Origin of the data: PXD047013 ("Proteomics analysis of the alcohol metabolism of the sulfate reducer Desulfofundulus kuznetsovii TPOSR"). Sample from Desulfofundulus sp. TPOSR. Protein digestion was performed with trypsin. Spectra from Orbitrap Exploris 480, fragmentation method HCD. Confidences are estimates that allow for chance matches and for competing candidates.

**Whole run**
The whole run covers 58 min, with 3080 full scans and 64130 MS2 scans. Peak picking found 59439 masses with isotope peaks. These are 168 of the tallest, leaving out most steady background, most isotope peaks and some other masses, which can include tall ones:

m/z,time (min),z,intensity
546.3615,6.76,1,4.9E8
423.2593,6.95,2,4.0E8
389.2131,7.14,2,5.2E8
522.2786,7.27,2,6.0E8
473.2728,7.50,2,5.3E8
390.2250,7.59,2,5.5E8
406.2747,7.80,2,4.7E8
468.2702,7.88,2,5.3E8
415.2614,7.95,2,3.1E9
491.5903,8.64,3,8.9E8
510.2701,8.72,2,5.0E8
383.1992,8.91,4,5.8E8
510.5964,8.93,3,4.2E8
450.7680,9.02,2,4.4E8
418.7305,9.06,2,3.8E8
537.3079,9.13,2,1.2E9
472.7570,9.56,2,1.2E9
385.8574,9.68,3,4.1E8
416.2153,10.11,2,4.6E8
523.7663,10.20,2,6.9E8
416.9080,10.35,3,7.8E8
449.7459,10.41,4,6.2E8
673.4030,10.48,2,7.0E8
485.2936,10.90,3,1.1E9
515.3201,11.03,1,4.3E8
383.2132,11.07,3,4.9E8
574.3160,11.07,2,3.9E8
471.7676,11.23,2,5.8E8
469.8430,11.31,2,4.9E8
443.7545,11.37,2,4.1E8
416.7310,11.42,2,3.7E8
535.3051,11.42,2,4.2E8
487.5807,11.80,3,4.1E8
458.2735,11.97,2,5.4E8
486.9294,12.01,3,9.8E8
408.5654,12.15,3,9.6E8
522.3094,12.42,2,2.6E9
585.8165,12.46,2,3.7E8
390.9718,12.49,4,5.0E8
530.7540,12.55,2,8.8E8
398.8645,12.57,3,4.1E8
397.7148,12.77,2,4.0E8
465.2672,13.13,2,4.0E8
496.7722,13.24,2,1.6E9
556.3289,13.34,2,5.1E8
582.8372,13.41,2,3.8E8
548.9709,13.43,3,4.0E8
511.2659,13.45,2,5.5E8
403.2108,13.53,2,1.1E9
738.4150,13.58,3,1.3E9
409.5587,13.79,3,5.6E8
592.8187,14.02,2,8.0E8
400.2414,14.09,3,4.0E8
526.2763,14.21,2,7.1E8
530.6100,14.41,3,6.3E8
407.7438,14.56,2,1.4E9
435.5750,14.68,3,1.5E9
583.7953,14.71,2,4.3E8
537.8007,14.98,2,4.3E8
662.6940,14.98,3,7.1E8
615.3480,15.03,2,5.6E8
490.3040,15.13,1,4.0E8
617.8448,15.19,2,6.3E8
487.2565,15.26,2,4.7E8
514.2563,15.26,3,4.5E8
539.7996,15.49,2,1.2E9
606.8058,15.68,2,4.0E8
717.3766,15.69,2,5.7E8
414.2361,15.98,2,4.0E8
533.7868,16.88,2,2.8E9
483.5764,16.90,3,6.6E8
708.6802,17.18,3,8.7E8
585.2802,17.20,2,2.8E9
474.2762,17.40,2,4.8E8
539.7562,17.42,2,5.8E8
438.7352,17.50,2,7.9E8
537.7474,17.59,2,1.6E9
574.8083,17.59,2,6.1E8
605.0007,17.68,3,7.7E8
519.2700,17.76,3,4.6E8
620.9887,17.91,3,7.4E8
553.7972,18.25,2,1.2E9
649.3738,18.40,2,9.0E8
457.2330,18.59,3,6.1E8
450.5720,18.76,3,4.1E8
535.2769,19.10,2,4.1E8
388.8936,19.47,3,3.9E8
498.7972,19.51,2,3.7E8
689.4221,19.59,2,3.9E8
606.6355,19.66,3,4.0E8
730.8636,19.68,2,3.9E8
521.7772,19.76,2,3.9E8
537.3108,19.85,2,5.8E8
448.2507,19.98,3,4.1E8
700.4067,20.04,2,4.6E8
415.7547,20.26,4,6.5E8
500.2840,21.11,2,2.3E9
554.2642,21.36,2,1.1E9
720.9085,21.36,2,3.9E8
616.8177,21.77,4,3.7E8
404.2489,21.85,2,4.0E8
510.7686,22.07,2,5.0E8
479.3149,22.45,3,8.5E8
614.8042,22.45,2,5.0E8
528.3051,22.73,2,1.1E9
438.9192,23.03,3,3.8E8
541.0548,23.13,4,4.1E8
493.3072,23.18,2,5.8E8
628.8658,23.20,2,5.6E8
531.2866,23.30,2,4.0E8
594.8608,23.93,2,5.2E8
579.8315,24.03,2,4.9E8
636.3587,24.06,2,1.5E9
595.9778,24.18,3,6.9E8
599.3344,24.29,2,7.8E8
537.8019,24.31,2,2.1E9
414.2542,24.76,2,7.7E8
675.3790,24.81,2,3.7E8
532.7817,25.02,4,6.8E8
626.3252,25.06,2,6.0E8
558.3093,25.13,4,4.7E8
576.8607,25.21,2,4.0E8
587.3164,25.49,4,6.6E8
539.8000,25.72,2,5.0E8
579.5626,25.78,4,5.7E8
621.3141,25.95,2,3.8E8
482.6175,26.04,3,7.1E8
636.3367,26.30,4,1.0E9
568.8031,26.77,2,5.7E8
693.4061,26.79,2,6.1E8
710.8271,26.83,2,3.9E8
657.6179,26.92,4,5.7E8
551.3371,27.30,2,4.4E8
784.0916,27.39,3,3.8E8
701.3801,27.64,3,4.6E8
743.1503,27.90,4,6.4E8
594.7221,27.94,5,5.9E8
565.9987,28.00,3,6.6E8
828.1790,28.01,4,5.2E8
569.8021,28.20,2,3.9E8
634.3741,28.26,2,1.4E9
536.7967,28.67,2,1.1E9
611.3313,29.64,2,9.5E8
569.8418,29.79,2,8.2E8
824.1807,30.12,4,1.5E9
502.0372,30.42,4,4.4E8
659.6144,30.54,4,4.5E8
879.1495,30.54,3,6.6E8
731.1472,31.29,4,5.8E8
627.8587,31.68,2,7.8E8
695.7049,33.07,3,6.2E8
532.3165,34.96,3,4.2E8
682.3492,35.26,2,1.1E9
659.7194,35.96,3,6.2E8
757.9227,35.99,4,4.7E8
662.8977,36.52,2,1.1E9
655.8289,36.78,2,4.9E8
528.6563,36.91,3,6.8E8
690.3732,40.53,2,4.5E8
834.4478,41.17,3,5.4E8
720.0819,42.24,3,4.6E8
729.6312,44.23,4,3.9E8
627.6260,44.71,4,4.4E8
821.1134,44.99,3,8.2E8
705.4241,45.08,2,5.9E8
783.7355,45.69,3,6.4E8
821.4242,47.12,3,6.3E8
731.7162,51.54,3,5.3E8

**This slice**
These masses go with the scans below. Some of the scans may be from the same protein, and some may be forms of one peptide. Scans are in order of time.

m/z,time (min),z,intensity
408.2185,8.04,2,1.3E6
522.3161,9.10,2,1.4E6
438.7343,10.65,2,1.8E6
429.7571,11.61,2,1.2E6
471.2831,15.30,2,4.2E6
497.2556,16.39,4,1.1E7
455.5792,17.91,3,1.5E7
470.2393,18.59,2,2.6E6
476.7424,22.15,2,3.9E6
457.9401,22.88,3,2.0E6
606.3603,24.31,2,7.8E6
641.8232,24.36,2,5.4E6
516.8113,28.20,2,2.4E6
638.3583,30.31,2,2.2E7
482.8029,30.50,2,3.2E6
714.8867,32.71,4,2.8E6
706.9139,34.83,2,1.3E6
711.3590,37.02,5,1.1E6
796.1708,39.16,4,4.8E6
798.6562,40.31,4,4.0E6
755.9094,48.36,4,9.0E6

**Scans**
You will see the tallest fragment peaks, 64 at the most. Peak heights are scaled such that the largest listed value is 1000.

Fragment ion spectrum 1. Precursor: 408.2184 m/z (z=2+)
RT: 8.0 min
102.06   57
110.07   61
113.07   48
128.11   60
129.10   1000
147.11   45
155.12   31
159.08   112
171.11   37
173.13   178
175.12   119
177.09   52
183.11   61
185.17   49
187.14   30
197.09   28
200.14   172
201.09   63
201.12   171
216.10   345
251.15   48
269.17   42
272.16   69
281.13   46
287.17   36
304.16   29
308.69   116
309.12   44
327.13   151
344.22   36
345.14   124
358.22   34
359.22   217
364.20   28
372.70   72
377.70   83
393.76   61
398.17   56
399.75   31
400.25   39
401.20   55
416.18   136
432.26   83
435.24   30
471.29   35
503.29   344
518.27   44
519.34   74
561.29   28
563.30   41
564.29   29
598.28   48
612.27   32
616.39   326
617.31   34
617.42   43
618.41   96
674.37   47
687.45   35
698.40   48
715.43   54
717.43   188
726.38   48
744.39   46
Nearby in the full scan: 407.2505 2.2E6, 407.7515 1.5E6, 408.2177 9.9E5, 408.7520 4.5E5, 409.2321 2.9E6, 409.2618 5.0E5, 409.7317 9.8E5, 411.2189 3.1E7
Putative peptide: AKSLAEGS(-18.01)A, 0.55; alternatively AKSLAE(-18.01)GSA, 0.30
Peak labels (first sequence):
102.06   57 = imm(E)
110.07   61 = ?
113.07   48 = ?
128.11   60 = ?
129.10   1000 = ?
147.11   45 = ?
155.12   31 = ?
159.08   112 = y2
171.11   37 = ?
173.13   178 = ?
175.12   119 = ?
177.09   52 = ?
183.11   61 = b2-NH3
185.17   49 = ?
187.14   30 = ?
197.09   28 = ?
200.14   172 = b2
201.09   63 = ?
201.12   171 = ?
216.10   345 = y3
251.15   48 = ?
269.17   42 = b3-H2O
272.16   69 = SLA internal
281.13   46 = ?
287.17   36 = b3
304.16   29 = ?
308.69   116 = ?
309.12   44 = ?
327.13   151 = y4-H2O
344.22   36 = ?
345.14   124 = y4
358.22   34 = ?
359.22   217 = ?
364.20   28 = ?
372.70   72 = y8++
377.70   83 = ?
393.76   61 = ?
398.17   56 = y5-H2O
399.75   31 = ?
400.25   39 = b4
401.20   55 = SLAE internal
416.18   136 = y5
432.26   83 = ?
435.24   30 = ?
471.29   35 = b5
503.29   344 = ?
518.27   44 = ?
519.34   74 = ?
561.29   28 = ?
563.30   41 = ?
564.29   29 = ?
598.28   48 = y7-H2O
612.27   32 = ?
616.39   326 = ?
617.31   34 = ?
617.42   43 = ?
618.41   96 = ?
674.37   47 = ?
687.45   35 = ?
698.40   48 = ?
715.43   54 = ?
717.43   188 = ?
726.38   48 = b8
744.39   46 = y8

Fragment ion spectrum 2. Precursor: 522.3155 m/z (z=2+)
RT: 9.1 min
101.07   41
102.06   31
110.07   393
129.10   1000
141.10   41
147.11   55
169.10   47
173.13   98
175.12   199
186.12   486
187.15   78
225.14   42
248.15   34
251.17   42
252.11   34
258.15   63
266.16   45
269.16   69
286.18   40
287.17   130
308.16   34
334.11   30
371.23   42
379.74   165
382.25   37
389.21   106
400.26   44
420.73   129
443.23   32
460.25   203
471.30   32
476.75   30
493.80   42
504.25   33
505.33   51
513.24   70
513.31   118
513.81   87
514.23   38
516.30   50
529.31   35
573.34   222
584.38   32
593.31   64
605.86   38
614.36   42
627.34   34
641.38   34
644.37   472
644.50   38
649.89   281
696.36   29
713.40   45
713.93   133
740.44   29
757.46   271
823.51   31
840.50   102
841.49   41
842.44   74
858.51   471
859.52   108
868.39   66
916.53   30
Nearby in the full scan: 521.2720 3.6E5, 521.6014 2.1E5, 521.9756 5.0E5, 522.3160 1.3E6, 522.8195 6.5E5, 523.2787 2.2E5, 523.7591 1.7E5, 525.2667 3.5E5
Putative peptide: GKTIAIANQK, 0.99
Peak labels:
101.07   41 = imm(Q)
102.06   31 = ?
110.07   393 = ?
129.10   1000 = y1-H2O
141.10   41 = ?
147.11   55 = y1
169.10   47 = b2-NH3
173.13   98 = ?
175.12   199 = ?
186.12   486 = b2
187.15   78 = ?
225.14   42 = ?
248.15   34 = ?
251.17   42 = ?
252.11   34 = ?
258.15   63 = y2-NH3
266.16   45 = ?
269.16   69 = b3-H2O
286.18   40 = TIA internal
287.17   130 = b3
308.16   34 = ?
334.11   30 = ?
371.23   42 = ?
379.74   165 = ?
382.25   37 = b4-H2O
389.21   106 = y3
400.26   44 = b4
420.73   129 = ?
443.23   32 = y4-NH3
460.25   203 = y4
471.30   32 = b5
476.75   30 = ?
493.80   42 = y9++
504.25   33 = ?
505.33   51 = ?
513.24   70 = ?
513.31   118 = precursor-H2O++
513.81   87 = precursor-NH3++
514.23   38 = ?
516.30   50 = ?
529.31   35 = ?
573.34   222 = y5
584.38   32 = b6
593.31   64 = ?
605.86   38 = ?
614.36   42 = ?
627.34   34 = y6-NH3
641.38   34 = ?
644.37   472 = y6
644.50   38 = ?
649.89   281 = ?
696.36   29 = ?
713.40   45 = ?
713.93   133 = ?
740.44   29 = y7-NH3
757.46   271 = y7
823.51   31 = ?
840.50   102 = y8-H2O
841.49   41 = y8-NH3
842.44   74 = ?
858.51   471 = y8
859.52   108 = ?
868.39   66 = ?
916.53   30 = ?

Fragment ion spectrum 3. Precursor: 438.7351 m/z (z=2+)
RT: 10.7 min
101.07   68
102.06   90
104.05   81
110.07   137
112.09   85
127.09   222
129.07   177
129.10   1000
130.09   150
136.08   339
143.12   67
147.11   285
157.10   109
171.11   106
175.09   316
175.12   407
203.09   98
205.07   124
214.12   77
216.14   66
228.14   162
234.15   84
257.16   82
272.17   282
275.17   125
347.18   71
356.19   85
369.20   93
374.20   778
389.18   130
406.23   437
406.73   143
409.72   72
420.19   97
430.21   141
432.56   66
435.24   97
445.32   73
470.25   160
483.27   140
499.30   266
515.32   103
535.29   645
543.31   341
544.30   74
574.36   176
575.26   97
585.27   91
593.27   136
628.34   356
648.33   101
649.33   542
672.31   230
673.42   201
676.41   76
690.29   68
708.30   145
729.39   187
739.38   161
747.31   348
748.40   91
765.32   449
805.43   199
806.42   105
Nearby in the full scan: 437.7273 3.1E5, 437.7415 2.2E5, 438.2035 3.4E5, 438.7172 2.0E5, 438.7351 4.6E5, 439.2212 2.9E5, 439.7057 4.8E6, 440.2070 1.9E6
Putative peptide: AGVNPYQK, 0.95
Peak labels:
101.07   68 = a2
102.06   90 = ?
104.05   81 = ?
110.07   137 = ?
112.09   85 = ?
127.09   222 = ?
129.07   177 = b2
129.10   1000 = y1-H2O
130.09   150 = y1-NH3
136.08   339 = imm(Y)
143.12   67 = ?
147.11   285 = y1
157.10   109 = ?
171.11   106 = ?
175.09   316 = ?
175.12   407 = ?
203.09   98 = ?
205.07   124 = ?
214.12   77 = ?
216.14   66 = ?
228.14   162 = b3
234.15   84 = ?
257.16   82 = y2-H2O
272.17   282 = ?
275.17   125 = y2
347.18   71 = ?
356.19   85 = ?
369.20   93 = ?
374.20   778 = ?
389.18   130 = PYQ internal
406.23   437 = ?
406.73   143 = ?
409.72   72 = ?
420.19   97 = ?
430.21   141 = ?
432.56   66 = ?
435.24   97 = ?
445.32   73 = ?
470.25   160 = ?
483.27   140 = ?
499.30   266 = ?
515.32   103 = ?
535.29   645 = y4
543.31   341 = ?
544.30   74 = ?
574.36   176 = ?
575.26   97 = ?
585.27   91 = b6-NH3
593.27   136 = ?
628.34   356 = ?
648.33   101 = ?
649.33   542 = y5
672.31   230 = ?
673.42   201 = ?
676.41   76 = ?
690.29   68 = ?
708.30   145 = ?
729.39   187 = ?
739.38   161 = ?
747.31   348 = ?
748.40   91 = y6
765.32   449 = ?
805.43   199 = y7
806.42   105 = ?

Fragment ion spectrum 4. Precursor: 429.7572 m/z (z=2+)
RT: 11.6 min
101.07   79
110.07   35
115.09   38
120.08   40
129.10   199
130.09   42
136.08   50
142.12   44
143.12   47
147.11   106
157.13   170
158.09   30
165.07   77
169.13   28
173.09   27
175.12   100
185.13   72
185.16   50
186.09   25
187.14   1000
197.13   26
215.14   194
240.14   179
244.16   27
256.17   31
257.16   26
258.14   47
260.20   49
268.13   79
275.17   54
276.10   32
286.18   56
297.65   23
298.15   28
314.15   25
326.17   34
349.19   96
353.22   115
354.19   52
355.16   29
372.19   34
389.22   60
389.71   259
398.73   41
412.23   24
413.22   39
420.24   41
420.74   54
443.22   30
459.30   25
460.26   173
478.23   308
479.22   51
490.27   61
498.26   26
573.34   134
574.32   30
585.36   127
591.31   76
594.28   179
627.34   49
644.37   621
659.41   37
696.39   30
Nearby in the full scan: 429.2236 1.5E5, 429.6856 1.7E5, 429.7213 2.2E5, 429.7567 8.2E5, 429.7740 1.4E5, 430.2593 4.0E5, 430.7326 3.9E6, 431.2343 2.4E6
Relative to scan 2, the neutral mass is about 185.12 Da lighter. The peaks in common include scan 2's y1, y3, y4, y5 and y6. Shifted by that mass: scan 2's b4 to 215.14 (b2 here), b5 to 286.18 (b3 here).
Putative peptide: TIAIANQK, 0.98
Peak labels:
101.07   79 = imm(Q)
110.07   35 = ?
115.09   38 = ?
120.08   40 = ?
129.10   199 = y1-H2O
130.09   42 = y1-NH3
136.08   50 = ?
142.12   44 = ?
143.12   47 = ?
147.11   106 = y1
157.13   170 = IA-CO internal
158.09   30 = AN-CO internal
165.07   77 = ?
169.13   28 = ?
173.09   27 = ?
175.12   100 = ?
185.13   72 = IA internal
185.16   50 = ?
186.09   25 = AN internal
187.14   1000 = a2
197.13   26 = b2-H2O
215.14   194 = b2
240.14   179 = ?
244.16   27 = ?
256.17   31 = AIA internal
257.16   26 = y2-H2O
258.14   47 = y2-NH3
260.20   49 = ?
268.13   79 = ?
275.17   54 = y2
276.10   32 = ?
286.18   56 = b3
297.65   23 = ?
298.15   28 = ?
314.15   25 = ANQ internal
326.17   34 = ?
349.19   96 = ?
353.22   115 = ?
354.19   52 = ?
355.16   29 = ?
372.19   34 = y3-NH3
389.22   60 = y3
389.71   259 = ?
398.73   41 = ?
412.23   24 = ?
413.22   39 = ?
420.24   41 = ?
420.74   54 = precursor-H2O++
443.22   30 = y4-NH3
459.30   25 = ?
460.26   173 = y4
478.23   308 = ?
479.22   51 = ?
490.27   61 = ?
498.26   26 = ?
573.34   134 = y5
574.32   30 = ?
585.36   127 = ?
591.31   76 = ?
594.28   179 = ?
627.34   49 = y6-NH3
644.37   621 = y6
659.41   37 = ?
696.39   30 = ?

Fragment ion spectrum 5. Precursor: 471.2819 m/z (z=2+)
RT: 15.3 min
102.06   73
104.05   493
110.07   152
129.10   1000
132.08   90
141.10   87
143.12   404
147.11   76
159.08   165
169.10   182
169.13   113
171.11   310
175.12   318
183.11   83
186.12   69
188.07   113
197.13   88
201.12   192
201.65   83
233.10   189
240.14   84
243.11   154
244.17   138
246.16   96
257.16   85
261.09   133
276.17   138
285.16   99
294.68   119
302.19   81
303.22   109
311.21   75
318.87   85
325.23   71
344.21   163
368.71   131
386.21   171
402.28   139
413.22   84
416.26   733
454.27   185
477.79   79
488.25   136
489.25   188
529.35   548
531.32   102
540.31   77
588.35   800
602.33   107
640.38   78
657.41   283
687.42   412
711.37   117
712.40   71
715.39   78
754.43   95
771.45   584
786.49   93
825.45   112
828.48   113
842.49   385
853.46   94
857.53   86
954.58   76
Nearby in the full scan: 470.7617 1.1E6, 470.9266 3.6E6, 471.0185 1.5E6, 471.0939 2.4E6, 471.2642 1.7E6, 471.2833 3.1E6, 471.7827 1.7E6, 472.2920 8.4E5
Putative peptide: VANQLGIAR, 0.99
Peak labels:
102.06   73 = ?
104.05   493 = ?
110.07   152 = ?
129.10   1000 = ?
132.08   90 = ?
141.10   87 = ?
143.12   404 = a2
147.11   76 = ?
159.08   165 = ?
169.10   182 = ?
169.13   113 = ?
171.11   310 = b2
175.12   318 = y1
183.11   83 = ?
186.12   69 = ?
188.07   113 = ?
197.13   88 = ?
201.12   192 = ?
201.65   83 = ?
233.10   189 = ?
240.14   84 = ?
243.11   154 = ?
244.17   138 = ?
246.16   96 = y2
257.16   85 = a3
261.09   133 = ?
276.17   138 = ?
285.16   99 = b3
294.68   119 = ?
302.19   81 = ?
303.22   109 = ?
311.21   75 = ?
318.87   85 = ?
325.23   71 = ?
344.21   163 = ?
368.71   131 = ?
386.21   171 = ?
402.28   139 = ?
413.22   84 = b4
416.26   733 = y4
454.27   185 = ?
477.79   79 = ?
488.25   136 = ?
489.25   188 = ?
529.35   548 = y5
531.32   102 = ?
540.31   77 = ?
588.35   800 = ?
602.33   107 = ?
640.38   78 = y6-NH3
657.41   283 = y6
687.42   412 = ?
711.37   117 = ?
712.40   71 = ?
715.39   78 = ?
754.43   95 = y7-NH3
771.45   584 = y7
786.49   93 = ?
825.45   112 = y8-NH3
828.48   113 = ?
842.49   385 = y8
853.46   94 = ?
857.53   86 = ?
954.58   76 = ?

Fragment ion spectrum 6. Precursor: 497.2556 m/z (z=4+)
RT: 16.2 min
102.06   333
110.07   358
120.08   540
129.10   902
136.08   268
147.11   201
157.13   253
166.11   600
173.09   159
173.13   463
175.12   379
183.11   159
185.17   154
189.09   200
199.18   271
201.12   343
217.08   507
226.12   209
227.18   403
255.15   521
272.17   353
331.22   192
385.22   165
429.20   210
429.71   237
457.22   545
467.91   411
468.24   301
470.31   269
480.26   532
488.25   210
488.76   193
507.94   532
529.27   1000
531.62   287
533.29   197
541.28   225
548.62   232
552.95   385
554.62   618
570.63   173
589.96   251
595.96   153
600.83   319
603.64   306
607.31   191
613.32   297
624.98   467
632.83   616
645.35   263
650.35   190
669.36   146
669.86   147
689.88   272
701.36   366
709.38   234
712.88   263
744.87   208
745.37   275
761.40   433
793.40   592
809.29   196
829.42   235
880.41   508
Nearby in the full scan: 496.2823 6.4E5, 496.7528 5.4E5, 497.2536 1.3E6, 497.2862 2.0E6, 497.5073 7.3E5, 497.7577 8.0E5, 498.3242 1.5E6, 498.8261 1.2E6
Putative peptide: LSEAPSHGQPIM(+15.99)IYDRR, 0.99
Peak labels:
102.06   333 = imm(E)
110.07   358 = imm(H)
120.08   540 = ?
129.10   902 = ?
136.08   268 = imm(Y)
147.11   201 = ?
157.13   253 = ?
166.11   600 = y2++
173.09   159 = ?
173.13   463 = a2
175.12   379 = y1
183.11   159 = b2-H2O
185.17   154 = ?
189.09   200 = ?
199.18   271 = ?
201.12   343 = b2
217.08   507 = ?
226.12   209 = ?
227.18   403 = ?
255.15   521 = ?
272.17   353 = ?
331.22   192 = y2
385.22   165 = ?
429.20   210 = ?
429.71   237 = ?
457.22   545 = ?
467.91   411 = y11+++
468.24   301 = ?
470.31   269 = ?
480.26   532 = ?
488.25   210 = ?
488.76   193 = ?
507.94   532 = ?
529.27   1000 = y13+++
531.62   287 = ?
533.29   197 = ?
541.28   225 = ?
548.62   232 = ?
552.95   385 = y14+++
554.62   618 = ?
570.63   173 = ?
589.96   251 = ?
595.96   153 = y15+++
600.83   319 = y10-CH4SO++
603.64   306 = ?
607.31   191 = ?
613.32   297 = ?
624.98   467 = y16+++
632.83   616 = y10++
645.35   263 = ?
650.35   190 = ?
669.36   146 = y11-CH4SO++
669.86   147 = y11-CH4SO++ M+1
689.88   272 = ?
701.36   366 = y11++
709.38   234 = ?
712.88   263 = y12-CH4SO++
744.87   208 = y12++
745.37   275 = y12++ M+1
761.40   433 = y13-CH4SO++
793.40   592 = y13++
809.29   196 = ?
829.42   235 = ?
880.41   508 = ?

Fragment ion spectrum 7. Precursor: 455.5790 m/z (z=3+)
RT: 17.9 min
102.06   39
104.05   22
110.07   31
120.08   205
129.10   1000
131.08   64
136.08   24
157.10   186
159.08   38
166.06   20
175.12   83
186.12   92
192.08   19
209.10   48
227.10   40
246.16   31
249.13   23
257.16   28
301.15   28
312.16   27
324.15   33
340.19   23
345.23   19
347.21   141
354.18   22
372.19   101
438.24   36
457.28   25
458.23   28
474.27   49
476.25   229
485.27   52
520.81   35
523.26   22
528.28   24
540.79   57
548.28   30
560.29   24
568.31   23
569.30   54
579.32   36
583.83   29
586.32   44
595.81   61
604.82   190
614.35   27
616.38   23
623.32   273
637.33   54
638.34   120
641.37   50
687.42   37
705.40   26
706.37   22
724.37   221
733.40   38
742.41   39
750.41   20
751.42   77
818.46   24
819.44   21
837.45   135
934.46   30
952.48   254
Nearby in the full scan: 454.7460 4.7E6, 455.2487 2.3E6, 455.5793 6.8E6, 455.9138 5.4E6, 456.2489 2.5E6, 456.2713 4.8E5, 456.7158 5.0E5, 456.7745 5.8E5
Putative peptide: GVAGKDLTFETAR, 0.99
Peak labels:
102.06   39 = imm(E)
104.05   22 = ?
110.07   31 = ?
120.08   205 = imm(F)
129.10   1000 = a2
131.08   64 = ?
136.08   24 = ?
157.10   186 = b2
159.08   38 = ?
166.06   20 = ?
175.12   83 = y1
186.12   92 = GK internal
192.08   19 = ?
209.10   48 = ?
227.10   40 = ?
246.16   31 = y2
249.13   23 = TF internal
257.16   28 = AGK internal
301.15   28 = GKD internal
312.16   27 = y5++
324.15   33 = ?
340.19   23 = ?
345.23   19 = ?
347.21   141 = y3
354.18   22 = ?
372.19   101 = AGKD internal
438.24   36 = ?
457.28   25 = ?
458.23   28 = ?
474.27   49 = ?
476.25   229 = y4
485.27   52 = ?
520.81   35 = ?
523.26   22 = ?
528.28   24 = b6
540.79   57 = y9++
548.28   30 = ?
560.29   24 = b11++
568.31   23 = ?
569.30   54 = y10++
579.32   36 = ?
583.83   29 = ?
586.32   44 = ?
595.81   61 = b12++
604.82   190 = y11++
614.35   27 = ?
616.38   23 = ?
623.32   273 = y5
637.33   54 = ?
638.34   120 = ?
641.37   50 = b7
687.42   37 = ?
705.40   26 = ?
706.37   22 = ?
724.37   221 = y6
733.40   38 = ?
742.41   39 = b8
750.41   20 = ?
751.42   77 = ?
818.46   24 = ?
819.44   21 = y7-H2O
837.45   135 = y7
934.46   30 = y8-H2O
952.48   254 = y8

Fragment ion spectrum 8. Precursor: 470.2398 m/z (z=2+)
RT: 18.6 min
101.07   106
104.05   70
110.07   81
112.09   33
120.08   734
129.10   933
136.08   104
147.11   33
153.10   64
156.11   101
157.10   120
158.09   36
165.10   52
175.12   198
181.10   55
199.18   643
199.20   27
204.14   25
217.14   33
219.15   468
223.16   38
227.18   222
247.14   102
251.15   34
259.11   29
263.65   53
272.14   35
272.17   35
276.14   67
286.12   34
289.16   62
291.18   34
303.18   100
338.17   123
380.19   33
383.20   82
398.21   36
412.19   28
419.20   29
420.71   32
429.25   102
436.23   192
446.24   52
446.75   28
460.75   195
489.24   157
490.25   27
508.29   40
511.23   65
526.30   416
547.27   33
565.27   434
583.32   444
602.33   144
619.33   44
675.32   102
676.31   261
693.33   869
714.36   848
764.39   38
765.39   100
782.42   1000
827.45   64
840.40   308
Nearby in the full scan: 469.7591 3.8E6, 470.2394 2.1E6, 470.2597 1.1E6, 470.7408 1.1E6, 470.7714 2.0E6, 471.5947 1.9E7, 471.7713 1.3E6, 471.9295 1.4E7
Putative peptide: VFQEFNR, 0.99
Peak labels:
101.07   106 = imm(Q)
104.05   70 = ?
110.07   81 = ?
112.09   33 = imm(R-NH3)
120.08   734 = imm(F)
129.10   933 = ?
136.08   104 = ?
147.11   33 = ?
153.10   64 = ?
156.11   101 = ?
157.10   120 = ?
158.09   36 = y1-NH3
165.10   52 = ?
175.12   198 = y1
181.10   55 = ?
199.18   643 = ?
199.20   27 = ?
204.14   25 = ?
217.14   33 = ?
219.15   468 = a2
223.16   38 = ?
227.18   222 = ?
247.14   102 = b2
251.15   34 = ?
259.11   29 = ?
263.65   53 = ?
272.14   35 = y2-NH3
272.17   35 = ?
276.14   67 = ?
286.12   34 = ?
289.16   62 = y2
291.18   34 = ?
303.18   100 = ?
338.17   123 = y5-H2O++
380.19   33 = ?
383.20   82 = ?
398.21   36 = ?
412.19   28 = y6-NH3++
419.20   29 = y3-NH3
420.71   32 = y6++
429.25   102 = ?
436.23   192 = y3
446.24   52 = ?
446.75   28 = ?
460.75   195 = ?
489.24   157 = ?
490.25   27 = ?
508.29   40 = ?
511.23   65 = ?
526.30   416 = ?
547.27   33 = y4-H2O
565.27   434 = y4
583.32   444 = ?
602.33   144 = ?
619.33   44 = ?
675.32   102 = y5-H2O
676.31   261 = y5-NH3
693.33   869 = y5
714.36   848 = ?
764.39   38 = ?
765.39   100 = ?
782.42   1000 = ?
827.45   64 = ?
840.40   308 = y6

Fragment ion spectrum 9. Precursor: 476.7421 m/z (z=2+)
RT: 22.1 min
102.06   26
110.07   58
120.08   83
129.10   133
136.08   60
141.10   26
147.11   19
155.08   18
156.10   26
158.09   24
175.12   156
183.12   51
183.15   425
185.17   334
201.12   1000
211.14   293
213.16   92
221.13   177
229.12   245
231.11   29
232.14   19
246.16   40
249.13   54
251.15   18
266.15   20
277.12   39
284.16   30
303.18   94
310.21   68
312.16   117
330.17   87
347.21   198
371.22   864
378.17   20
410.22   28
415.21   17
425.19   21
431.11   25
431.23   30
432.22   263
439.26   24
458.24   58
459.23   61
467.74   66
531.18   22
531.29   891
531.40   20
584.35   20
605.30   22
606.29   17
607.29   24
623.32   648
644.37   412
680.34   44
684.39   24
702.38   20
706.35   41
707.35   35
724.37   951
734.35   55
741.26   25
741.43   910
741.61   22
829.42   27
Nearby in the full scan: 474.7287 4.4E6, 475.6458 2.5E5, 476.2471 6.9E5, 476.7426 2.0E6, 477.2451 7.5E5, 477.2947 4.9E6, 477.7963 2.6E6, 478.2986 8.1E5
Against scan 7, the neutral mass is about 412.25 Da lighter. Recurring here: that scan's y1, y2, y3, y5 and y6. Moved by the same mass: scan 7's b7 to 229.12 (b2 here), b8 to 330.17 (b3 here).
Putative peptide: DLTFETAR, 0.75
Peak labels:
102.06   26 = imm(E)
110.07   58 = ?
120.08   83 = imm(F)
129.10   133 = ?
136.08   60 = ?
141.10   26 = ?
147.11   19 = ?
155.08   18 = ?
156.10   26 = ?
158.09   24 = y1-NH3
175.12   156 = y1
183.12   51 = ?
183.15   425 = ?
185.17   334 = ?
201.12   1000 = a2
211.14   293 = ?
213.16   92 = ?
221.13   177 = ?
229.12   245 = b2
231.11   29 = ?
232.14   19 = ?
246.16   40 = y2
249.13   54 = ?
251.15   18 = ?
266.15   20 = ?
277.12   39 = ?
284.16   30 = ?
303.18   94 = ?
310.21   68 = ?
312.16   117 = ?
330.17   87 = b3
347.21   198 = y3
371.22   864 = ?
378.17   20 = TFE internal
410.22   28 = y7-H2O++
415.21   17 = ?
425.19   21 = ?
431.11   25 = ?
431.23   30 = ?
432.22   263 = ?
439.26   24 = ?
458.24   58 = y4-H2O
459.23   61 = b4-H2O
467.74   66 = precursor-H2O++
531.18   22 = ?
531.29   891 = ?
531.40   20 = ?
584.35   20 = ?
605.30   22 = y5-H2O
606.29   17 = b5
607.29   24 = ?
623.32   648 = y5
644.37   412 = ?
680.34   44 = ?
684.39   24 = ?
702.38   20 = ?
706.35   41 = y6-H2O
707.35   35 = ?
724.37   951 = y6
734.35   55 = ?
741.26   25 = ?
741.43   910 = ?
741.61   22 = ?
829.42   27 = ?

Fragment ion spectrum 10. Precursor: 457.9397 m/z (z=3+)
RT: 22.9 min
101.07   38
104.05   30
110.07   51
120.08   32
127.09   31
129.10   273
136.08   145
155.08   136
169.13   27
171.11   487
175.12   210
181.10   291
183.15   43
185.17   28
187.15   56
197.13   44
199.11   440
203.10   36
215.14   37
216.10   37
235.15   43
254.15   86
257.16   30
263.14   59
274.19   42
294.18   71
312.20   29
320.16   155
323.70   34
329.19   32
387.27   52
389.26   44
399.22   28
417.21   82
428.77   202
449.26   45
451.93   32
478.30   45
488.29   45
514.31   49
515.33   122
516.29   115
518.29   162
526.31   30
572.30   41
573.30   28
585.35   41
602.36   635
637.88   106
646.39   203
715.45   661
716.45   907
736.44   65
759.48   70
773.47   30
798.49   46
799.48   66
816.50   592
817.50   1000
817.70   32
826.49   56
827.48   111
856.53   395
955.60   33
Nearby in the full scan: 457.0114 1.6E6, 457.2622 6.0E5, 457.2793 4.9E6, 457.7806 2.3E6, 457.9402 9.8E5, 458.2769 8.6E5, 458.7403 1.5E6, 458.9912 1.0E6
Putative peptide: PGVYVPLKETIR, 0.99
Peak labels:
101.07   38 = ?
104.05   30 = ?
110.07   51 = ?
120.08   32 = ?
127.09   31 = a2
129.10   273 = ?
136.08   145 = imm(Y)
155.08   136 = b2
169.13   27 = ?
171.11   487 = ?
175.12   210 = y1
181.10   291 = ?
183.15   43 = ?
185.17   28 = ?
187.15   56 = ?
197.13   44 = ?
199.11   440 = ?
203.10   36 = ?
215.14   37 = ?
216.10   37 = ?
235.15   43 = ?
254.15   86 = b3
257.16   30 = ?
263.14   59 = ?
274.19   42 = ?
294.18   71 = ?
312.20   29 = ?
320.16   155 = GVY internal
323.70   34 = y5++
329.19   32 = ?
387.27   52 = ?
389.26   44 = y3
399.22   28 = ?
417.21   82 = b4
428.77   202 = y7++
449.26   45 = ?
451.93   32 = ?
478.30   45 = y8++
488.29   45 = a5
514.31   49 = ?
515.33   122 = ?
516.29   115 = b5
518.29   162 = y4
526.31   30 = ?
572.30   41 = ?
573.30   28 = ?
585.35   41 = ?
602.36   635 = ?
637.88   106 = y11++
646.39   203 = y5
715.45   661 = ?
716.45   907 = ?
736.44   65 = ?
759.48   70 = y6
773.47   30 = ?
798.49   46 = ?
799.48   66 = ?
816.50   592 = ?
817.50   1000 = ?
817.70   32 = ?
826.49   56 = ?
827.48   111 = ?
856.53   395 = y7
955.60   33 = y8

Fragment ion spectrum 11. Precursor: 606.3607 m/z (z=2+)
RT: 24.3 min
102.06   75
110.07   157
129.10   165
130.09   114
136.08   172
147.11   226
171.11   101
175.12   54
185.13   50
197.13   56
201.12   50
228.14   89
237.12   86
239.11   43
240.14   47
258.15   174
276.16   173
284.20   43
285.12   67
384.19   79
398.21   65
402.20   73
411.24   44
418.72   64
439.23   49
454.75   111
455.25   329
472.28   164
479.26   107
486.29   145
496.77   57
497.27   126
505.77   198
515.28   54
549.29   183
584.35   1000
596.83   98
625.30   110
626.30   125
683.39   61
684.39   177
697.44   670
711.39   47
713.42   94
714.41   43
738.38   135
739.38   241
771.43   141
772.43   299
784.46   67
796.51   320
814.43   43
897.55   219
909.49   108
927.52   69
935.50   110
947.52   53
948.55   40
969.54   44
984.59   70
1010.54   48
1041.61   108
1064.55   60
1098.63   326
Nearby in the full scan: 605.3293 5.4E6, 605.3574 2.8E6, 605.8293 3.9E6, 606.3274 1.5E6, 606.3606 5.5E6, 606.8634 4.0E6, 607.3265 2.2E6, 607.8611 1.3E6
Putative peptide: IGGSTVLPVNVR, 0.99
Peak labels:
102.06   75 = ?
110.07   157 = ?
129.10   165 = ?
130.09   114 = ?
136.08   172 = ?
147.11   226 = ?
171.11   101 = b2
175.12   54 = y1
185.13   50 = ?
197.13   56 = ?
201.12   50 = ?
228.14   89 = b3
237.12   86 = ?
239.11   43 = ?
240.14   47 = ?
258.15   174 = ?
276.16   173 = ?
284.20   43 = ?
285.12   67 = ?
384.19   79 = ?
398.21   65 = b5-H2O
402.20   73 = ?
411.24   44 = ?
418.72   64 = ?
439.23   49 = ?
454.75   111 = ?
455.25   329 = ?
472.28   164 = ?
479.26   107 = ?
486.29   145 = ?
496.77   57 = ?
497.27   126 = b6-H2O
505.77   198 = ?
515.28   54 = b6
549.29   183 = ?
584.35   1000 = y5
596.83   98 = ?
625.30   110 = ?
626.30   125 = ?
683.39   61 = ?
684.39   177 = ?
697.44   670 = y6
711.39   47 = ?
713.42   94 = ?
714.41   43 = ?
738.38   135 = ?
739.38   241 = ?
771.43   141 = ?
772.43   299 = ?
784.46   67 = ?
796.51   320 = y7
814.43   43 = ?
897.55   219 = y8
909.49   108 = ?
927.52   69 = ?
935.50   110 = ?
947.52   53 = ?
948.55   40 = ?
969.54   44 = ?
984.59   70 = y9
1010.54   48 = ?
1041.61   108 = y10
1064.55   60 = ?
1098.63   326 = y11
Probable co-eluting peptide: YTYAGGIPIEK (2+), giving y1 at 147.11; y2 at 276.16; y4 at 486.29; y7 at 713.42; y8 at 784.46; y9 at 947.52

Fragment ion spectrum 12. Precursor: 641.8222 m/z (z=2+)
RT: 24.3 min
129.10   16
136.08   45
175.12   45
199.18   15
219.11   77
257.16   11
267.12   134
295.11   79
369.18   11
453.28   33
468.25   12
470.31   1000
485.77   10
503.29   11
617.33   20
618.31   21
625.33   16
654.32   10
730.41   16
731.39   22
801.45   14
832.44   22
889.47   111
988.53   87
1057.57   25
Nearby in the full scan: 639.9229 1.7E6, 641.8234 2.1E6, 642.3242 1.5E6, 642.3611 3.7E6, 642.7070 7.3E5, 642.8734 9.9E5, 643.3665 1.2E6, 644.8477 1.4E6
Putative peptide: YMVGTIDDAVAK, 0.99
Peak labels:
129.10   16 = y1-H2O
136.08   45 = imm(Y)
175.12   45 = ?
199.18   15 = ?
219.11   77 = ?
257.16   11 = ?
267.12   134 = a2
295.11   79 = b2
369.18   11 = ?
453.28   33 = ?
468.25   12 = ?
470.31   1000 = ?
485.77   10 = y10-H2O++
503.29   11 = y5
617.33   20 = ?
618.31   21 = y6
625.33   16 = ?
654.32   10 = ?
730.41   16 = ?
731.39   22 = y7
801.45   14 = ?
832.44   22 = y8
889.47   111 = y9
988.53   87 = y10
1057.57   25 = ?

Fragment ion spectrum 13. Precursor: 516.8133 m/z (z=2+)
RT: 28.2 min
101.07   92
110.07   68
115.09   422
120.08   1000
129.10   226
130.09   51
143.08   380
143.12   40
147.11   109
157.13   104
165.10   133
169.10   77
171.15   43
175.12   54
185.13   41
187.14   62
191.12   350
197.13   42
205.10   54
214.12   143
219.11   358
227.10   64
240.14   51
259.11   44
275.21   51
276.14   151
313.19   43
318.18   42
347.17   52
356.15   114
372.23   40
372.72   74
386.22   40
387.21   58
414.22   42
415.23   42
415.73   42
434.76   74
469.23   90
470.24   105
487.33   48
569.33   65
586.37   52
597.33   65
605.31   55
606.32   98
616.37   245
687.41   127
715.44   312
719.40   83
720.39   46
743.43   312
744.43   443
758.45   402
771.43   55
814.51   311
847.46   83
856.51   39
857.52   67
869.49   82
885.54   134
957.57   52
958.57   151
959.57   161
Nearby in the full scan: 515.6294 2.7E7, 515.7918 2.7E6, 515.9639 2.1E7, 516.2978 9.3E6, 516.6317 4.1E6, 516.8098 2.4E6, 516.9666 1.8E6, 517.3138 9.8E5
Putative peptide: FAVVEQLVK, 0.90
Peak labels:
101.07   92 = imm(Q)
110.07   68 = ?
115.09   422 = ?
120.08   1000 = imm(F)
129.10   226 = y1-H2O
130.09   51 = y1-NH3
143.08   380 = ?
143.12   40 = ?
147.11   109 = y1
157.13   104 = ?
165.10   133 = ?
169.10   77 = ?
171.15   43 = ?
175.12   54 = ?
185.13   41 = ?
187.14   62 = ?
191.12   350 = a2
197.13   42 = ?
205.10   54 = ?
214.12   143 = ?
219.11   358 = b2
227.10   64 = ?
240.14   51 = ?
259.11   44 = ?
275.21   51 = ?
276.14   151 = ?
313.19   43 = ?
318.18   42 = b3
347.17   52 = ?
356.15   114 = ?
372.23   40 = ?
372.72   74 = ?
386.22   40 = ?
387.21   58 = ?
414.22   42 = ?
415.23   42 = ?
415.73   42 = ?
434.76   74 = ?
469.23   90 = ?
470.24   105 = ?
487.33   48 = y4
569.33   65 = ?
586.37   52 = ?
597.33   65 = ?
605.31   55 = ?
606.32   98 = ?
616.37   245 = y5
687.41   127 = ?
715.44   312 = y6
719.40   83 = ?
720.39   46 = ?
743.43   312 = ?
744.43   443 = ?
758.45   402 = ?
771.43   55 = ?
814.51   311 = y7
847.46   83 = ?
856.51   39 = ?
857.52   67 = ?
869.49   82 = b8-NH3
885.54   134 = y8
957.57   52 = ?
958.57   151 = ?
959.57   161 = ?

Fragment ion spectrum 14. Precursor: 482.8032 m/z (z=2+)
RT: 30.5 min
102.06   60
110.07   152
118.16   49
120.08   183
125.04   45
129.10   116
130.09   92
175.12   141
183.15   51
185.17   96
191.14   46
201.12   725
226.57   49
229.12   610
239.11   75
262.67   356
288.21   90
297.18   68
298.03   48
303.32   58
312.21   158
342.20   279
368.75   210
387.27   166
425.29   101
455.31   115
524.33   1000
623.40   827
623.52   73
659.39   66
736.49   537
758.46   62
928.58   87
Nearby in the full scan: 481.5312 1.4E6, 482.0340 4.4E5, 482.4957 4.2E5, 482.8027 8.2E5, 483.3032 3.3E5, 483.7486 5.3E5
Putative peptide: VELVHVLR, 0.99
Peak labels:
102.06   60 = imm(E)
110.07   152 = imm(H)
118.16   49 = ?
120.08   183 = ?
125.04   45 = ?
129.10   116 = ?
130.09   92 = ?
175.12   141 = y1
183.15   51 = ?
185.17   96 = ?
191.14   46 = ?
201.12   725 = a2
226.57   49 = ?
229.12   610 = b2
239.11   75 = ?
262.67   356 = y4++
288.21   90 = y2
297.18   68 = ?
298.03   48 = ?
303.32   58 = ?
312.21   158 = y5++
342.20   279 = b3
368.75   210 = y6++
387.27   166 = y3
425.29   101 = ?
455.31   115 = ?
524.33   1000 = y4
623.40   827 = y5
623.52   73 = ?
659.39   66 = b6-H2O
736.49   537 = y6
758.46   62 = ?
928.58   87 = ?

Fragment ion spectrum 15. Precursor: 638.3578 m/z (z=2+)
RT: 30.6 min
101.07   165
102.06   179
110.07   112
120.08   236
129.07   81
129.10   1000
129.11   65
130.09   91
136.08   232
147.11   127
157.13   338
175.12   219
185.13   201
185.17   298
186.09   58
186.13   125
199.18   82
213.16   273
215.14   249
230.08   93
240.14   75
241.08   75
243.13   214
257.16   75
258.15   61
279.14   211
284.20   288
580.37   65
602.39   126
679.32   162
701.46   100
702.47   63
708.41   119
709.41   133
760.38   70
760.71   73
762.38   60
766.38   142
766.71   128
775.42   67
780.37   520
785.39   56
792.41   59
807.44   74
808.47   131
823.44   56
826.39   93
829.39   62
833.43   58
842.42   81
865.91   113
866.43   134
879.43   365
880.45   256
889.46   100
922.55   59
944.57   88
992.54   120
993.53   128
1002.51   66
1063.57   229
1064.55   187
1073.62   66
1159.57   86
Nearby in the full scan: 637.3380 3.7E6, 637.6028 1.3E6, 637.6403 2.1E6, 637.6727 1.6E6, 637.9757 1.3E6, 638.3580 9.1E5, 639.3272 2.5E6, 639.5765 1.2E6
Putative peptide: unknown

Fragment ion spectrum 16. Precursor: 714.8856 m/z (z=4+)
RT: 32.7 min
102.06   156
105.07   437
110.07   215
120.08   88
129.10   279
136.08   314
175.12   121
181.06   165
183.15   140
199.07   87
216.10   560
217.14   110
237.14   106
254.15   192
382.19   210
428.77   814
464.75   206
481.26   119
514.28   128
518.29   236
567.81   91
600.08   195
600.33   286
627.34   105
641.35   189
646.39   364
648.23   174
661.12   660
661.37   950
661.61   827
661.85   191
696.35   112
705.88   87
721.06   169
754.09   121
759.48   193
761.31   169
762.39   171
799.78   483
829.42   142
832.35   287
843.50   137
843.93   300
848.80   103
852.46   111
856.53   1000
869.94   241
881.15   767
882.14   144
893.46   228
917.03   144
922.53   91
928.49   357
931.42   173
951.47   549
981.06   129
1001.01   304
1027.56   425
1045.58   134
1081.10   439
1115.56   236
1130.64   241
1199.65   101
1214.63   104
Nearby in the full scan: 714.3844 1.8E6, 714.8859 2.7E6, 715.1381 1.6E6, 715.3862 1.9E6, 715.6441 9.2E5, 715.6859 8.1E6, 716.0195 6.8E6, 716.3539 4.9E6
Relative to scan 10, this peptide measures about 1484.72 Da heavier. Shared peaks include scan 10's y1, y4, y5, y6, y7 and y7++.
Putative peptide: SQPFHVAEQFTGRPGVYVPLKETIR, 0.99
Peak labels:
102.06   156 = imm(E)
105.07   437 = ?
110.07   215 = imm(H)
120.08   88 = imm(F)
129.10   279 = ?
136.08   314 = imm(Y)
175.12   121 = y1
181.06   165 = ?
183.15   140 = ?
199.07   87 = b2-NH3
216.10   560 = b2
217.14   110 = ?
237.14   106 = HV internal
254.15   192 = PGV internal
382.19   210 = PFH internal
428.77   814 = y7++
464.75   206 = ?
481.26   119 = PFHV internal
514.28   128 = ?
518.29   236 = y4
567.81   91 = ?
600.08   195 = ?
600.33   286 = ?
627.34   105 = ?
641.35   189 = ?
646.39   364 = y5
648.23   174 = ?
661.12   660 = y23++++
661.37   950 = y23++++ M+1
661.61   827 = y23++++ M+2
661.85   191 = ?
696.35   112 = b6
705.88   87 = ?
721.06   169 = y19+++
754.09   121 = y20+++
759.48   193 = y6
761.31   169 = ?
762.39   171 = ?
799.78   483 = y21+++
829.42   142 = ?
832.35   287 = ?
843.50   137 = y15++
843.93   300 = ?
848.80   103 = y22+++
852.46   111 = ?
856.53   1000 = y7
869.94   241 = b16++
881.15   767 = y23+++
882.14   144 = ?
893.46   228 = ?
917.03   144 = y16++
922.53   91 = ?
928.49   357 = ?
931.42   173 = ?
951.47   549 = b17++
981.06   129 = y17++
1001.01   304 = b18++
1027.56   425 = ?
1045.58   134 = y18++
1081.10   439 = y19++
1115.56   236 = ?
1130.64   241 = y20++
1199.65   101 = ?
1214.63   104 = ?

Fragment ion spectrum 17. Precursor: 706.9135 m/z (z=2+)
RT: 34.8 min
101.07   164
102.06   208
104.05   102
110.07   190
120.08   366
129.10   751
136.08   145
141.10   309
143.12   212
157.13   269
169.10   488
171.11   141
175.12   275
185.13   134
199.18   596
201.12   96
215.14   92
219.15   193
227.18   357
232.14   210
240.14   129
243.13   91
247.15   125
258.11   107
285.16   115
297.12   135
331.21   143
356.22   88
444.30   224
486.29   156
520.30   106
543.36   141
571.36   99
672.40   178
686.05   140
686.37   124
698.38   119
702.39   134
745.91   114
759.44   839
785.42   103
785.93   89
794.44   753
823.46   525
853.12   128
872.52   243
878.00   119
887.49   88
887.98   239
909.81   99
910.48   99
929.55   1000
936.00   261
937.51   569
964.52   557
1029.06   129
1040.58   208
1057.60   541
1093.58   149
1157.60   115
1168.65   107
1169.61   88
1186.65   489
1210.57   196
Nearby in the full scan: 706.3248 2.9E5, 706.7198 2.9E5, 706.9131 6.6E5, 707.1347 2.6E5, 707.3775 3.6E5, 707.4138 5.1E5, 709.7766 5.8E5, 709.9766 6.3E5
Putative peptide: LLEQGLSEVLVGR, 0.99
Peak labels:
101.07   164 = imm(Q)
102.06   208 = imm(E)
104.05   102 = ?
110.07   190 = ?
120.08   366 = ?
129.10   751 = ?
136.08   145 = ?
141.10   309 = ?
143.12   212 = ?
157.13   269 = ?
169.10   488 = ?
171.11   141 = ?
175.12   275 = y1
185.13   134 = ?
199.18   596 = a2
201.12   96 = ?
215.14   92 = ?
219.15   193 = ?
227.18   357 = b2
232.14   210 = y2
240.14   129 = ?
243.13   91 = ?
247.15   125 = ?
258.11   107 = ?
285.16   115 = ?
297.12   135 = ?
331.21   143 = y3
356.22   88 = b3
444.30   224 = y4
486.29   156 = ?
520.30   106 = y10-H2O++
543.36   141 = y5
571.36   99 = ?
672.40   178 = y6
686.05   140 = ?
686.37   124 = ?
698.38   119 = ?
702.39   134 = ?
745.91   114 = ?
759.44   839 = y7
785.42   103 = ?
785.93   89 = ?
794.44   753 = ?
823.46   525 = ?
853.12   128 = ?
872.52   243 = y8
878.00   119 = ?
887.49   88 = ?
887.98   239 = ?
909.81   99 = ?
910.48   99 = ?
929.55   1000 = y9
936.00   261 = ?
937.51   569 = ?
964.52   557 = ?
1029.06   129 = ?
1040.58   208 = y10-NH3
1057.60   541 = y10
1093.58   149 = ?
1157.60   115 = ?
1168.65   107 = y11-H2O
1169.61   88 = y11-NH3
1186.65   489 = y11
1210.57   196 = ?

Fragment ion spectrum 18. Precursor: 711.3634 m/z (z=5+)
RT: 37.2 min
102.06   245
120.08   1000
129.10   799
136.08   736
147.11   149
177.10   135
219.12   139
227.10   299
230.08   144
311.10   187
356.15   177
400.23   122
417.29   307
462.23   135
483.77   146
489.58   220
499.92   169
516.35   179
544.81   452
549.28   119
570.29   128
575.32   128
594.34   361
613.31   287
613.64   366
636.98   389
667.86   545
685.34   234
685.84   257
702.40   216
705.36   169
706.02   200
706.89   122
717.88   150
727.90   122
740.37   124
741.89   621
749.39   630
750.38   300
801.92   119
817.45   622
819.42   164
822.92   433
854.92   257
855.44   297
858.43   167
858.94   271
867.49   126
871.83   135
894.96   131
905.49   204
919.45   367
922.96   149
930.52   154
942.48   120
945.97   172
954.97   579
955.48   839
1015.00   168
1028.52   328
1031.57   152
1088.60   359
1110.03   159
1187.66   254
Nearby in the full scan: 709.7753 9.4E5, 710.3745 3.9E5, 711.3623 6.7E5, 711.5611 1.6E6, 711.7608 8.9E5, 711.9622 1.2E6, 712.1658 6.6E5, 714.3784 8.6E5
Putative peptide: GFKEILEGKHDDLPEEAFYM(+15.99)VGTIDDAVAKAK, 0.99
Peak labels:
102.06   245 = imm(E)
120.08   1000 = imm(F)
129.10   799 = y1-H2O
136.08   736 = imm(Y)
147.11   149 = y1
177.10   135 = a2
219.12   139 = AF internal
227.10   299 = PE internal
230.08   144 = ?
311.10   187 = ?
356.15   177 = PEE internal
400.23   122 = b7-H2O++
417.29   307 = y4
462.23   135 = b4
483.77   146 = ?
489.58   220 = ?
499.92   169 = y14+++
516.35   179 = y5
544.81   452 = y11++
549.28   119 = ?
570.29   128 = b15+++
575.32   128 = b5
594.34   361 = y12++
613.31   287 = b16+++
613.64   366 = b16+++ M+1
636.98   389 = b17+++
667.86   545 = y13++
685.34   234 = b12++
685.84   257 = b12++ M+1
702.40   216 = y7
705.36   169 = ?
706.02   200 = ?
706.89   122 = ?
717.88   150 = ?
727.90   122 = ?
740.37   124 = b19+++
741.89   621 = b13++
749.39   630 = y14++
750.38   300 = ?
801.92   119 = ?
817.45   622 = b7
819.42   164 = ?
822.92   433 = y15++
854.92   257 = b15++
855.44   297 = ?
858.43   167 = y16++
858.94   271 = ?
867.49   126 = ?
871.83   135 = ?
894.96   131 = ?
905.49   204 = ?
919.45   367 = b16++
922.96   149 = y17++
930.52   154 = y9
942.48   120 = ?
945.97   172 = b17-H2O++
954.97   579 = b17++
955.48   839 = b17++ M+1
1015.00   168 = ?
1028.52   328 = b18++
1031.57   152 = y10
1088.60   359 = y11
1110.03   159 = b19++
1187.66   254 = y12

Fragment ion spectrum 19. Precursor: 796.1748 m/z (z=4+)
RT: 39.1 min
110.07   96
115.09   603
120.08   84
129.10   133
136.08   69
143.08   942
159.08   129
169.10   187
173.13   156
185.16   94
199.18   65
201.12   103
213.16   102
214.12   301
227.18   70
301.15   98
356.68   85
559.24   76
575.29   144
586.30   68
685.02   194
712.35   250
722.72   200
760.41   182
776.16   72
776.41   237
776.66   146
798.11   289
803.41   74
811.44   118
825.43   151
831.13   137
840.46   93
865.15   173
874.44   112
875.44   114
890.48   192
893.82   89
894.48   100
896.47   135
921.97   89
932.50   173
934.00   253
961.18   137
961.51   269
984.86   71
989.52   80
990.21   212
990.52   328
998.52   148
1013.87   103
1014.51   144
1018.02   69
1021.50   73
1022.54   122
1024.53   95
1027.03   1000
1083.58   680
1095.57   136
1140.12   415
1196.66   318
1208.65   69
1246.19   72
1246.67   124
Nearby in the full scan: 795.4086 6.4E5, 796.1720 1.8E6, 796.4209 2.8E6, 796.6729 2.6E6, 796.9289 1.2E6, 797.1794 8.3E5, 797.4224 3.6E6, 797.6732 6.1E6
Putative peptide: AAASSDSTVLLLGESGTGKDILAQAIHNASQR, 0.90
Peak labels:
110.07   96 = imm(H)
115.09   603 = a2
120.08   84 = ?
129.10   133 = ?
136.08   69 = ?
143.08   942 = b2
159.08   129 = AS internal
169.10   187 = ?
173.13   156 = TV-CO internal
185.16   94 = VL-CO internal
199.18   65 = LL-CO internal
201.12   103 = TV internal
213.16   102 = VL internal
214.12   301 = b3
227.18   70 = LL internal
301.15   98 = b4
356.68   85 = y6++
559.24   76 = ?
575.29   144 = y5
586.30   68 = ?
685.02   194 = y20+++
712.35   250 = y6
722.72   200 = y21+++
760.41   182 = y22+++
776.16   72 = ?
776.41   237 = ?
776.66   146 = ?
798.11   289 = y23+++
803.41   74 = ?
811.44   118 = y15++
825.43   151 = y7
831.13   137 = y24+++
840.46   93 = ?
865.15   173 = ?
874.44   112 = ?
875.44   114 = ?
890.48   192 = y17++
893.82   89 = y26+++
894.48   100 = ?
896.47   135 = y8
921.97   89 = b20-H2O++
932.50   173 = ?
934.00   253 = y18++
961.18   137 = y28+++
961.51   269 = y28+++ M+1
984.86   71 = ?
989.52   80 = y19-H2O++
990.21   212 = ?
990.52   328 = ?
998.52   148 = y19++
1013.87   103 = y30+++
1014.51   144 = ?
1018.02   69 = y20-H2O++
1021.50   73 = ?
1022.54   122 = ?
1024.53   95 = y9
1027.03   1000 = y20++
1083.58   680 = y21++
1095.57   136 = y10
1140.12   415 = y22++
1196.66   318 = y23++
1208.65   69 = y11
1246.19   72 = y24++
1246.67   124 = ?

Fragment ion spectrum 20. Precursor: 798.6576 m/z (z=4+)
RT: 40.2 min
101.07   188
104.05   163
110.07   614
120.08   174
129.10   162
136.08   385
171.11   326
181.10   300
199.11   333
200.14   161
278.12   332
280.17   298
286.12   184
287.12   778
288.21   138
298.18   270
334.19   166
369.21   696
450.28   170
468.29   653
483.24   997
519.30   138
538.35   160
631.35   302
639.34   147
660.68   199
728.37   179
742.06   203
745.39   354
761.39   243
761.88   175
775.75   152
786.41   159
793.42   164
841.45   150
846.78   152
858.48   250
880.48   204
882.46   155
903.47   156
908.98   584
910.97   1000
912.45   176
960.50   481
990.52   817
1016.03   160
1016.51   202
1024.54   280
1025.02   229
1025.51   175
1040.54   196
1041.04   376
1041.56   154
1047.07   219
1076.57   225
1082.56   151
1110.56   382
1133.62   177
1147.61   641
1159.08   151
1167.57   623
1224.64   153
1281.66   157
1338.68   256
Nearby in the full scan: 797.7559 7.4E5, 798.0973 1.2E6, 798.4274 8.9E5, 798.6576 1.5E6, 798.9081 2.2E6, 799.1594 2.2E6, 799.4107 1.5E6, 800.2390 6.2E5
Putative peptide: unknown

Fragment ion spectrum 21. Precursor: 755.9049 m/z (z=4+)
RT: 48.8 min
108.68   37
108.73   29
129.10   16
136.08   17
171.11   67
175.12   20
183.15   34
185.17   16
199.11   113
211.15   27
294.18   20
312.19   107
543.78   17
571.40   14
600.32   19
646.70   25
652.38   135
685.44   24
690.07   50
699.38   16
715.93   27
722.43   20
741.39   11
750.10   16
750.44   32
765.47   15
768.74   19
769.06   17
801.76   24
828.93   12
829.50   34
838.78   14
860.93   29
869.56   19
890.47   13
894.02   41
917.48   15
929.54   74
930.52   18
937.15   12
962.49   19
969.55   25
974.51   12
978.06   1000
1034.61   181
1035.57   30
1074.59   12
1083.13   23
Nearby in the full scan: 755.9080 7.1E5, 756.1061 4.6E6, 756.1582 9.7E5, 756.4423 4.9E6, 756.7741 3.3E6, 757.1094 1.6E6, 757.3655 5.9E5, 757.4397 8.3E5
Putative peptide: YKELQDIIAILGM(+15.99)EELSDEDKLIVAR, 0.60
Peak labels:
108.68   37 = ?
108.73   29 = ?
129.10   16 = ?
136.08   17 = imm(Y)
171.11   67 = ?
175.12   20 = y1
183.15   34 = ?
185.17   16 = ?
199.11   113 = ?
211.15   27 = ?
294.18   20 = ?
312.19   107 = ?
543.78   17 = ?
571.40   14 = y5
600.32   19 = ?
646.70   25 = ?
652.38   135 = ?
685.44   24 = ?
690.07   50 = ?
699.38   16 = ?
715.93   27 = ?
722.43   20 = ?
741.39   11 = ?
750.10   16 = ?
750.44   32 = ?
765.47   15 = ?
768.74   19 = ?
769.06   17 = ?
801.76   24 = ?
828.93   12 = y15-CH4SO++
829.50   34 = ?
838.78   14 = ?
860.93   29 = y15++
869.56   19 = ?
890.47   13 = b7
894.02   41 = ?
917.48   15 = y16++
929.54   74 = ?
930.52   18 = ?
937.15   12 = ?
962.49   19 = ?
969.55   25 = ?
974.51   12 = ?
978.06   1000 = ?
1034.61   181 = ?
1035.57   30 = ?
1074.59   12 = b9
1083.13   23 = ?

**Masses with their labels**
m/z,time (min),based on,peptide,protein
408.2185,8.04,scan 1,AKSLAEGS(-18.01)A (site uncertain),atpD
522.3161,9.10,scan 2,GKTIAIANQK,Sporulation initiation inhibitor protein Soj (A0A1M6D308)
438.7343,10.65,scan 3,AGVNPYQK,PAS domain S-box-containing protein (A0A1M6CGG3)
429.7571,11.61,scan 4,TIAIANQK,Sporulation initiation inhibitor protein Soj (A0A1M6D308)
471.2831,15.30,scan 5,VANQLGIAR,PAS domain S-box-containing protein (A0A1M6CGG3)
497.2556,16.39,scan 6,LSEAPSHGQPIM(+15.99)IYDRR,Sporulation initiation inhibitor protein Soj (A0A1M6D308)
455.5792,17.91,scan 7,GVAGKDLTFETAR,Phosphomannomutase / phosphoglucomutase (A0A1M6FSZ0)
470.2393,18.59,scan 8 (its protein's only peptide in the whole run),VFQEFNR,"Regulatory protein, luxR family (A0A1M6AES6) (rests on one peptide)"
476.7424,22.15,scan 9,DLTFETAR (uncertain),"Phosphomannomutase / phosphoglucomutase (A0A1M6FSZ0), if the peptide is right"
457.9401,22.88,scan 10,PGVYVPLKETIR,atpD
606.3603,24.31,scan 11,IGGSTVLPVNVR,PAS domain S-box-containing protein (A0A1M6CGG3)
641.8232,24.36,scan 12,YMVGTIDDAVAK,atpD
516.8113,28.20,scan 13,FAVVEQLVK,Phosphomannomutase / phosphoglucomutase (A0A1M6FSZ0)
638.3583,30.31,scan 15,unknown,-
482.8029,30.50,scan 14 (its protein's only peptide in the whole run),VELVHVLR,Putative sporulation protein YtxC (A0A1M6F7M5) (rests on one peptide)
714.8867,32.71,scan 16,SQPFHVAEQFTGRPGVYVPLKETIR,atpD
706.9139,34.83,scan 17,LLEQGLSEVLVGR,Phosphomannomutase / phosphoglucomutase (A0A1M6FSZ0)
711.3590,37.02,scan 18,GFKEILEGKHDDLPEEAFYM(+15.99)VGTIDDAVAKAK,atpD
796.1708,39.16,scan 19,AAASSDSTVLLLGESGTGKDILAQAIHNASQR,PAS domain S-box-containing protein (A0A1M6CGG3)
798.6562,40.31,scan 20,unknown,-
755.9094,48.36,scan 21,YKELQDIIAILGM(+15.99)EELSDEDKLIVAR (uncertain),"atpD, if the peptide is right"

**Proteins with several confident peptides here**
- Scans 1, 10, 12, 16 and 18: 5 peptides of ATP synthase subunit beta (atpD, A0A1M6HP77, Desulfofundulus thermosubterraneus). These scans cover residues 404-467 of its 467 residues. Scan 21 may belong here too.
- Scans 2, 4 and 6: 3 peptides of Sporulation initiation inhibitor protein Soj (SAMN02745219_00800, A0A1M6D308, Desulfofundulus thermosubterraneus). These scans cover residues 2-11 and 219-235 of its 253 residues.
- Scans 3, 5, 11 and 19: 4 peptides of PAS domain S-box-containing protein (SAMN02745219_00672, A0A1M6CGG3, Desulfofundulus thermosubterraneus). These scans cover residues 40-47, 362-393, 471-482 and 630-638 of its 662 residues.
- Scans 7, 13 and 17: 3 peptides of Phosphomannomutase / phosphoglucomutase (SAMN02745219_01537, A0A1M6FSZ0, Desulfofundulus thermosubterraneus). These scans cover residues 20-32, 42-54 and 387-395 of its 465 residues. Scan 9 may belong here too.